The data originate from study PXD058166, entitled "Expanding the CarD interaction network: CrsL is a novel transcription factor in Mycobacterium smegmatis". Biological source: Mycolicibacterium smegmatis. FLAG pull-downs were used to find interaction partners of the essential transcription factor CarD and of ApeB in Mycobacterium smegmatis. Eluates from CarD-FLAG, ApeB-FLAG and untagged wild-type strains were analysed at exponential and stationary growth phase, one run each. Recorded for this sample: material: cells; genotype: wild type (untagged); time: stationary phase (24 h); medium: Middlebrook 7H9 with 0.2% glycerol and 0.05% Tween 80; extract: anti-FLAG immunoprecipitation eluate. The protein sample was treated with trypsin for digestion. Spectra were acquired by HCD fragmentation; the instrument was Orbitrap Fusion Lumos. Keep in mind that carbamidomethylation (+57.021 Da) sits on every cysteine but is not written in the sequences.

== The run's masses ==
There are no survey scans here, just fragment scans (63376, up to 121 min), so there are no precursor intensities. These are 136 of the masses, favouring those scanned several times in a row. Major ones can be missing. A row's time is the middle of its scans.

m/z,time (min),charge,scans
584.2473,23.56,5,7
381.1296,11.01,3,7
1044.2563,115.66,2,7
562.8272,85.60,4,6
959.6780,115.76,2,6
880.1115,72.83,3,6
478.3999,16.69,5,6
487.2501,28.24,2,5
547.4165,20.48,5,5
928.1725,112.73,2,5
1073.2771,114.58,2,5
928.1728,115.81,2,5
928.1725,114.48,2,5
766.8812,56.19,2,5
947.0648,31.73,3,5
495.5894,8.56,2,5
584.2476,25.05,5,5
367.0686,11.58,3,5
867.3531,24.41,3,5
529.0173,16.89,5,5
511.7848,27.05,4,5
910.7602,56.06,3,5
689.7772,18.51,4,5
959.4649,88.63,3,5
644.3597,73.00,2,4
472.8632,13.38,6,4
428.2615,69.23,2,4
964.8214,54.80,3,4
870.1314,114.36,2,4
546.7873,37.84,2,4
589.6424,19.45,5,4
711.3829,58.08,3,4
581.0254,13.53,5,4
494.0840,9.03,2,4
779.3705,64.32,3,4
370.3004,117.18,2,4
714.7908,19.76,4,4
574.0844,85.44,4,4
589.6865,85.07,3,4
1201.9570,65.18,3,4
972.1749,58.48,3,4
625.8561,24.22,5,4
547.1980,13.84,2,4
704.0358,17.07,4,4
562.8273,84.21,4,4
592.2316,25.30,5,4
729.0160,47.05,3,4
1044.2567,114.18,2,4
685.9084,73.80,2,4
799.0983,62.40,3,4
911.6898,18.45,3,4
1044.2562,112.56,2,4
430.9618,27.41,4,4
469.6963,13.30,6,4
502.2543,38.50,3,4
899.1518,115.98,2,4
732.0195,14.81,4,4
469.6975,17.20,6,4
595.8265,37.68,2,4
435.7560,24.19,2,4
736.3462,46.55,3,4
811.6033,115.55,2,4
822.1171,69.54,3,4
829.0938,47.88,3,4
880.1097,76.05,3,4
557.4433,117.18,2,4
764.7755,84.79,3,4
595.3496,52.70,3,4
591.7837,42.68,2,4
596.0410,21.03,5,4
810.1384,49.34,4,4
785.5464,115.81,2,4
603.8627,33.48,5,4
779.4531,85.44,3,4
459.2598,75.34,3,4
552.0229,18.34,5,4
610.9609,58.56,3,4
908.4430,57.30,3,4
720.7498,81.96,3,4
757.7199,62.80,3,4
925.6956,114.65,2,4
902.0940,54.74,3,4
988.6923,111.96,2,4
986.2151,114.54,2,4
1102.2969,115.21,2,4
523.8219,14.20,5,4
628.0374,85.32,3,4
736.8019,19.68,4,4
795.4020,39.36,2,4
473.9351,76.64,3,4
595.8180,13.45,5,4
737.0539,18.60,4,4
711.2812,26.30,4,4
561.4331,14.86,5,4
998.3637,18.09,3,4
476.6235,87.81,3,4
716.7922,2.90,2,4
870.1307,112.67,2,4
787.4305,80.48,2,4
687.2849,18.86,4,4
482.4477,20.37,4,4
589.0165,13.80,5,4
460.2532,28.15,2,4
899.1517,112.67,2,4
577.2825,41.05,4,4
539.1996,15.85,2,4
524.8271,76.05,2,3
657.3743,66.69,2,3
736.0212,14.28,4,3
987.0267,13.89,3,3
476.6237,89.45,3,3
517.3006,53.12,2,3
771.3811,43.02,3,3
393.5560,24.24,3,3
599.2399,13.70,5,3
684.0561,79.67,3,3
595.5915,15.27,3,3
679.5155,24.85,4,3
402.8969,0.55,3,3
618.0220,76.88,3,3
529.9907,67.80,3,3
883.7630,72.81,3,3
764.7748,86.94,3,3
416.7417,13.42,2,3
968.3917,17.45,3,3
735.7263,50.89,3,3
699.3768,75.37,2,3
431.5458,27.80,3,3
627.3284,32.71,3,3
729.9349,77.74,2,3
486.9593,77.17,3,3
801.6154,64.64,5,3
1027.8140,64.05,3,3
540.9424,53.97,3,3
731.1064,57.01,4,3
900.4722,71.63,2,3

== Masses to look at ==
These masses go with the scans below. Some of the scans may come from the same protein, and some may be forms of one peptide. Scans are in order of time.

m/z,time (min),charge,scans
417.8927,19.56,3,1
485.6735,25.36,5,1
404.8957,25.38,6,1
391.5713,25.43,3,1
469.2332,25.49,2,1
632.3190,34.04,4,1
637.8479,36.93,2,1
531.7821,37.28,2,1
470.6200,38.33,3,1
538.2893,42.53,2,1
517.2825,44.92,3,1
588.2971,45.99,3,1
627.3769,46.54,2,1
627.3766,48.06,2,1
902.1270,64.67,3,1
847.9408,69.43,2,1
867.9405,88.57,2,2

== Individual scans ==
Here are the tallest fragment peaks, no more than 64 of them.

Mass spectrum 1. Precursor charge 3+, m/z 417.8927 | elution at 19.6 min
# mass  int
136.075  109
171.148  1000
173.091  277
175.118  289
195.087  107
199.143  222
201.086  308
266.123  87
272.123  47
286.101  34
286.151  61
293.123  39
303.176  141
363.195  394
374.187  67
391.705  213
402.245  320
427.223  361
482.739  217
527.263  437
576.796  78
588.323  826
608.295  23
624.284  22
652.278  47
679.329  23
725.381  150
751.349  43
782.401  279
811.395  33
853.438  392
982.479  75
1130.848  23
Fragment annotation: 175.118 = y1; 303.176 = y2; 402.245 = y3; 588.323 = y4; 725.381 = y5; 363.195 = y5++; 782.401 = y6; 391.705 = y6++; 853.438 = y7; 427.223 = y7++; 982.479 = y8; 527.263 = y9++; 576.796 = y10++; 199.143 = b2; 286.151 = y2-NH3; 482.739 = y8-H2O++; 171.148 = a2; 173.091 = internal AE-CO; 195.087 = internal GH; 201.086 = internal AE; 266.123 = internal AGH; 272.123 = internal AEA
Putative IDs: {"VVAEAGHWVQR": "firm, 99%"}

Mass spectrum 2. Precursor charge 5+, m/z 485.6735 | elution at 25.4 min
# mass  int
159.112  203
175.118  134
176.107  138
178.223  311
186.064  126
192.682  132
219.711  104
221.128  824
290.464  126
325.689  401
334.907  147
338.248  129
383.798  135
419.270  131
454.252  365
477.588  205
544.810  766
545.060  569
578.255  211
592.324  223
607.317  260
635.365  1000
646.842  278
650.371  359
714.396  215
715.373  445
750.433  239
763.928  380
Fragment annotation: 175.118 = y1; 454.252 = y4; 650.371 = y6; 325.689 = y6++; 646.842 = y13++; 715.373 = y14++; 592.324 = b17+++; 221.128 = a2
Putative IDs: {"TFPRPALIVHGGRDTGVPVAHAR": "tentative, 60%"}

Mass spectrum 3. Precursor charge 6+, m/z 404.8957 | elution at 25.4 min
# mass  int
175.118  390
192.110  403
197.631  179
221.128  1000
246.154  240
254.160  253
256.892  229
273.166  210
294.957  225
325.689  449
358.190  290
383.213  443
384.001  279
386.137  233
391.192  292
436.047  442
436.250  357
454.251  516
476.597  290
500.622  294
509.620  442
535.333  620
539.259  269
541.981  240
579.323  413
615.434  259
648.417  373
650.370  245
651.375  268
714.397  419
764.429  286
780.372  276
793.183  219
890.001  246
Fragment annotation: 175.118 = y1; 246.154 = y2; 383.213 = y3; 192.110 = y3++; 454.251 = y4; 650.370 = y6; 325.689 = y6++; 221.128 = a2; 535.333 = internal PRPAL; 648.417 = internal PRPALI
Putative IDs: {"TFPRPALIVHGGRDTGVPVAHAR": "tentative, 60%"}

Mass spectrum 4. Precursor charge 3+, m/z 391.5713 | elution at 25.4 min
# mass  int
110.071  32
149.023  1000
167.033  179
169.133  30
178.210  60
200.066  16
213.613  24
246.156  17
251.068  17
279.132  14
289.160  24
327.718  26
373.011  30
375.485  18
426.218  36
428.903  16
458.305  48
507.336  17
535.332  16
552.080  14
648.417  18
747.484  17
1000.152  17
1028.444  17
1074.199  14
Fragment annotation: 289.160 = y3; 426.218 = y4; 213.613 = y4++; 535.332 = b5; 648.417 = b6; 747.484 = b7; 507.336 = a5; 110.071 = imm(H)
Putative IDs: {"PRPALIVHGGR": "good, 85%"}

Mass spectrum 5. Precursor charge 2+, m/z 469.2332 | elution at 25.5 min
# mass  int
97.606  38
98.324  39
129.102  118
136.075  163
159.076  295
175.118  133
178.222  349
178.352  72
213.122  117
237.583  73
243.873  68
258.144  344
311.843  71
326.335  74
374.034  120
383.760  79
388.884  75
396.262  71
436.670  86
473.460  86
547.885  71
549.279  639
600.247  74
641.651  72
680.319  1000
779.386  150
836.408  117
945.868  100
Fragment annotation: 175.118 = y1; 549.279 = y5; 680.319 = y6; 779.386 = y7; 836.408 = y8; 159.076 = b2; 258.144 = b3
Putative IDs: {"TGVMGSVMR": "firm, 99%"}

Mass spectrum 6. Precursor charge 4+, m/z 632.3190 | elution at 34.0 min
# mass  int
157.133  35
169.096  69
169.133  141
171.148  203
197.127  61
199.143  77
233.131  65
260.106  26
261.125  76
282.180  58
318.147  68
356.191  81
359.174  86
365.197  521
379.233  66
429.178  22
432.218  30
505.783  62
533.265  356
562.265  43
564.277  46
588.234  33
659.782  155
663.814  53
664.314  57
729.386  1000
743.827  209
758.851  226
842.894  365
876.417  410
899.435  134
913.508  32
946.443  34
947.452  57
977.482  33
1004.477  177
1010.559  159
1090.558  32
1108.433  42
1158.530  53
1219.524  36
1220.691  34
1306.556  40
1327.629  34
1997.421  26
Fragment annotation: 432.218 = y3; 533.265 = y4; 729.386 = y6; 365.197 = y6++; 913.508 = y8; 1010.559 = y9; 505.783 = y9++; 1220.691 = y11; 199.143 = b2; 359.174 = b3; 1219.524 = b11; 1306.556 = b12; 758.851 = b14++; 842.894 = b16++; 562.265 = b16+++; 899.435 = b17++; 356.191 = y6-H2O++; 171.148 = a2; 169.096 = internal PA; 169.133 = internal PV-CO; 197.127 = internal PV; 260.106 = internal VC; 282.180 = internal LPA; 379.233 = internal PLPA
Putative IDs: {"VVCPDHPGYGHSPLPALPVTQER": "good, 90%"}
Apparently also in the isolation window: M[Oxidation]LGAPGEDGVFR/2 at m/z 632.80, with 261.125 = b2; 318.147 = b3; 876.417 = y8; 947.452 = y9; 1004.477 = y10

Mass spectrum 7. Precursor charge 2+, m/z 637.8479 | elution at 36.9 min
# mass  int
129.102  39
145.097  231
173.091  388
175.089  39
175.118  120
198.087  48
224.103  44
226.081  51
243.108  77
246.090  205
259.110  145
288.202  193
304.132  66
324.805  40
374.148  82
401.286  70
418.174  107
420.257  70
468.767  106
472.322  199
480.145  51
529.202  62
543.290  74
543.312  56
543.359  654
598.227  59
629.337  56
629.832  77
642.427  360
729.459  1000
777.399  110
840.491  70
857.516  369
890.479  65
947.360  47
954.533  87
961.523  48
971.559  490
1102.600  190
Fragment annotation: 175.118 = y1; 288.202 = y2; 401.286 = y3; 472.322 = y4; 543.359 = y5; 642.427 = y6; 729.459 = y7; 857.516 = y8; 971.559 = y9; 1102.600 = y10; 173.091 = b2; 304.132 = b3; 418.174 = b4; 840.491 = y8-NH3; 420.257 = y8-H2O++; 954.533 = y9-NH3; 543.290 = y10-NH3++; 529.202 = b5-NH3; 145.097 = a2; 629.337 = precursor-NH3++; 243.108 = internal NQ; 246.090 = internal MN; 374.148 = internal MNQ
Putative IDs: {"TAMNQSVAAIIR": "firm, 99%"}

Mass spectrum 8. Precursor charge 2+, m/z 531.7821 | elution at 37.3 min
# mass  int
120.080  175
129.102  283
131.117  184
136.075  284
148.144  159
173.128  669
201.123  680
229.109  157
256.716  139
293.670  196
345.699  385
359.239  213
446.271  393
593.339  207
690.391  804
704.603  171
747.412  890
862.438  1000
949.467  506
Fragment annotation: 359.239 = y3; 446.271 = y4; 593.339 = y5; 690.391 = y6; 345.699 = y6++; 747.412 = y7; 862.438 = y8; 949.467 = y9; 201.123 = b2; 173.128 = a2; 120.080 = imm(F)
Putative IDs: {"LSDGPFSAIR": "firm, 99%"}

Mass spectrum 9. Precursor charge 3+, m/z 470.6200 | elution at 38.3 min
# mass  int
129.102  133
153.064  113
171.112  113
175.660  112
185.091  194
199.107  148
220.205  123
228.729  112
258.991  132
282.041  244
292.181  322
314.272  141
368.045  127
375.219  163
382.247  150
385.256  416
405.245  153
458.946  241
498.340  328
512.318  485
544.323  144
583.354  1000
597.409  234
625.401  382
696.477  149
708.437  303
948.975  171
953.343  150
Fragment annotation: 385.256 = y3; 583.354 = y5; 292.181 = y5++; 512.318 = b4; 625.401 = b5; 708.437 = b6-H2O; 405.245 = b7-H2O++; 597.409 = a5; 171.112 = internal TP-CO; 199.107 = internal TP
Putative IDs: {"RLLELTTPTPLR": "good, 90%"}

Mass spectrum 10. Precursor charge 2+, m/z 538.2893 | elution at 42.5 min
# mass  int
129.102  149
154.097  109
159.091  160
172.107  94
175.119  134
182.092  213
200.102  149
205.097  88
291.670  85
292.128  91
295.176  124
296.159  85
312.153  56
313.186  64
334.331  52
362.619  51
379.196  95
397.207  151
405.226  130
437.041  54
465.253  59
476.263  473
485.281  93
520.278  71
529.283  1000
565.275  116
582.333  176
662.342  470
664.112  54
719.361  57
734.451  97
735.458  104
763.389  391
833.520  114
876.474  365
Fragment annotation: 175.119 = y1; 405.226 = y3; 476.263 = y4; 662.342 = y5; 763.389 = y6; 876.474 = y7; 200.102 = b2; 313.186 = b3; 465.253 = y8-H2O++; 182.092 = b2-H2O; 295.176 = b3-H2O; 296.159 = b3-NH3; 397.207 = b4-NH3; 172.107 = a2; 529.283 = precursor-H2O++; 159.091 = imm(W)
Putative IDs: {"QALTWAMVR": "firm, 99%"}

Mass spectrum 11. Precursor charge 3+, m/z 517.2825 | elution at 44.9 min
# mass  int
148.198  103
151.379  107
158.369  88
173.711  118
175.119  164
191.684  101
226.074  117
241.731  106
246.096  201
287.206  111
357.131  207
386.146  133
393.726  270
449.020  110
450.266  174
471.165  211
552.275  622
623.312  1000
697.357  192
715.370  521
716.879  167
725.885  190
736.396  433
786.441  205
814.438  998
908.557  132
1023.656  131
Fragment annotation: 175.119 = y1; 552.275 = y4; 623.312 = y5; 736.396 = y6; 725.885 = y13++; 715.370 = b7; 814.438 = b8; 716.879 = y13-H2O++; 697.357 = b7-H2O; 786.441 = a8
Putative IDs: {"VSGRLDSVIATFER": "good, 90%"}

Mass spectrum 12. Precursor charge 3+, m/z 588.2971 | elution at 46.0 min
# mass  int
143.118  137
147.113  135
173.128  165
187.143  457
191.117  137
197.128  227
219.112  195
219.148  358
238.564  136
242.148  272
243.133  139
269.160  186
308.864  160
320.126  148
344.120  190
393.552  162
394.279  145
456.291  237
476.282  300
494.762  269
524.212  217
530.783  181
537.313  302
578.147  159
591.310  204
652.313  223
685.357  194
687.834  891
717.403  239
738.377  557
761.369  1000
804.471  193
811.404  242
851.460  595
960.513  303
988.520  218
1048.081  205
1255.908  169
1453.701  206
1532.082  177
Fragment annotation: 476.282 = y4; 591.310 = y5; 738.377 = y6; 851.460 = y7; 988.520 = y8; 494.762 = y8++; 652.313 = y11++; 687.834 = y12++; 761.369 = y13++; 242.148 = b3; 191.117 = internal FA-CO; 219.112 = internal FA
Putative IDs: {"AAVFAEDAHLFDTTVR": "firm, 99%"}

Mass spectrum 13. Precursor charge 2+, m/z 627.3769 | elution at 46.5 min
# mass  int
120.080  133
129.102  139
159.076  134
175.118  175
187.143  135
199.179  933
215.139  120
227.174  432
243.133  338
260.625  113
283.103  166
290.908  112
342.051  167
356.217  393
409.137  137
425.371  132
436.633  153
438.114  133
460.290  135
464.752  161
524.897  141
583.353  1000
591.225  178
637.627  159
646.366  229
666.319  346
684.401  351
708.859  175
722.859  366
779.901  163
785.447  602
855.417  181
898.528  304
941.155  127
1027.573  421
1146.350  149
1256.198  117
Fragment annotation: 175.118 = y1; 583.353 = y5; 684.401 = y6; 785.447 = y7; 898.528 = y8; 1027.573 = y9; 227.174 = b2; 356.217 = b3; 199.179 = a2; 187.143 = internal LT-CO; 215.139 = internal LT; 243.133 = internal LE
Putative IDs: {"LLELTTPTPLR": "firm, 99%"}

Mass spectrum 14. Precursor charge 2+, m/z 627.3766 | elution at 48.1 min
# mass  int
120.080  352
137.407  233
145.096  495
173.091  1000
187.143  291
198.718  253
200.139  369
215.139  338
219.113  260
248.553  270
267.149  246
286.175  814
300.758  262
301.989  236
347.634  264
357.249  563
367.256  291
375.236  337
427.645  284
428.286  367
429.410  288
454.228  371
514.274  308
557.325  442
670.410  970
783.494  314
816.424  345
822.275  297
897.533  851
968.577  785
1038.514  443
Fragment annotation: 357.249 = y3; 428.286 = y4; 557.325 = y5; 670.410 = y6; 783.494 = y7; 897.533 = y8; 968.577 = y9; 173.091 = b2; 286.175 = b3; 454.228 = b5-NH3; 145.096 = a2
Putative IDs: {"TALANIIEAPIK": "firm, 99%"}

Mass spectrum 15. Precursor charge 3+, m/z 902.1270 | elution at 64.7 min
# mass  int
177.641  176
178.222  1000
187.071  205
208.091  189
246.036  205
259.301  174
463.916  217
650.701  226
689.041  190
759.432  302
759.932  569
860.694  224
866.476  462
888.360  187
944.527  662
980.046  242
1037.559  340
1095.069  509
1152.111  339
Fragment annotation: 759.432 = y14++; 866.476 = y16++; 944.527 = y18++; 980.046 = y19++; 1037.559 = y20++; 1095.069 = y21++; 187.071 = b2
Putative IDs: {"ADESLDDAGVVDGSLLTLVSVSRTER": "good, 90%"}

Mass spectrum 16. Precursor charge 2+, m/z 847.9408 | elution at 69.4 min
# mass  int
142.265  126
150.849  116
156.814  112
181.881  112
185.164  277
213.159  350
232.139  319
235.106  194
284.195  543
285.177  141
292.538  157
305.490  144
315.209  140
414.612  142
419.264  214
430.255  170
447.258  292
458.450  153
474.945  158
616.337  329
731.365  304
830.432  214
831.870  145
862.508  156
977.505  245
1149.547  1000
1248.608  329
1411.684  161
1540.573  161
Fragment annotation: 232.139 = y2; 616.337 = y6; 731.365 = y7; 830.432 = y8; 977.505 = y9; 1149.547 = y11; 1248.608 = y12; 1411.684 = y13; 213.159 = b2; 284.195 = b3; 447.258 = b4; 185.164 = a2; 419.264 = a4; 235.106 = internal AY
Putative IDs: {"LVAYVGDFVDAVVDGR": "firm, 99%"}

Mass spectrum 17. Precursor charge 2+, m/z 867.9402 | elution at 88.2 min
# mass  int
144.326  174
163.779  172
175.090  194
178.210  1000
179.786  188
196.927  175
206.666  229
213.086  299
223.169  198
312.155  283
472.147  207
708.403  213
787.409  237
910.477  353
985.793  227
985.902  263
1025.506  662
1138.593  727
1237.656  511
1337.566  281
Fragment annotation: 708.403 = y6; 910.477 = y8; 1025.506 = y9; 1138.593 = y10; 1237.656 = y11; 312.155 = internal PDV
Putative IDs: {"DAPDVVLDAMTTFLAR": "good, 90%"}

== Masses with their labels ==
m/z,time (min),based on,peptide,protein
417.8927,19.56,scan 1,VVAEAGHWVQR,bphD
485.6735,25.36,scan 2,TFPRPALIVHGGRDTGVPVAHAR (uncertain),"bphD, if the peptide is right"
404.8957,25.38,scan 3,TFPRPALIVHGGRDTGVPVAHAR (uncertain),"bphD, if the peptide is right"
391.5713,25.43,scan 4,PRPALIVHGGR,bphD
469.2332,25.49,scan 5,TGVMGSVMR,bphD
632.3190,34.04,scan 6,VVCPDHPGYGHSPLPALPVTQER,bphD
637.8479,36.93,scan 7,TAMNQSVAAIIR,bphD
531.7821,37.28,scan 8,LSDGPFSAIR,bphD
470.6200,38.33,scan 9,RLLELTTPTPLR,Putative CydC ABC transporter (A4ZHS8)
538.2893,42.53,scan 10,QALTWAMVR,bphD
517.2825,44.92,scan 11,VSGRLDSVIATFER,Putative CydC ABC transporter (A4ZHS8)
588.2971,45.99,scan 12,AAVFAEDAHLFDTTVR,Putative CydC ABC transporter (A4ZHS8)
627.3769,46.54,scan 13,LLELTTPTPLR,Putative CydC ABC transporter (A4ZHS8)
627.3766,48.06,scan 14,TALANIIEAPIK,ABC-type polar-amino-acid transporter (A0QXB2)
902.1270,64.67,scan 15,ADESLDDAGVVDGSLLTLVSVSRTER,Probable conserved transmembrane protein (A0QNJ8)
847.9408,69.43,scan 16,LVAYVGDFVDAVVDGR,bphD
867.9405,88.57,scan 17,DAPDVVLDAMTTFLAR,bphD

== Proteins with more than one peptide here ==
- Scans 1, 4, 5, 6, 7, 8, 10, 16 and 17: 9 peptides of Alpha/beta hydrolase fold protein (bphD, I7FBN9). These scans cover residues 56-94, 133-160, 167-178, 229-239 and 262-288 of its 293 residues. Scans 2 and 3 may belong here too.
- Scans 9, 11, 12 and 13: 4 peptides of Putative CydC ABC transporter (MSMEG3240, A4ZHS8). These scans cover residues 217-230, 313-324 and 372-387 of its 515 residues.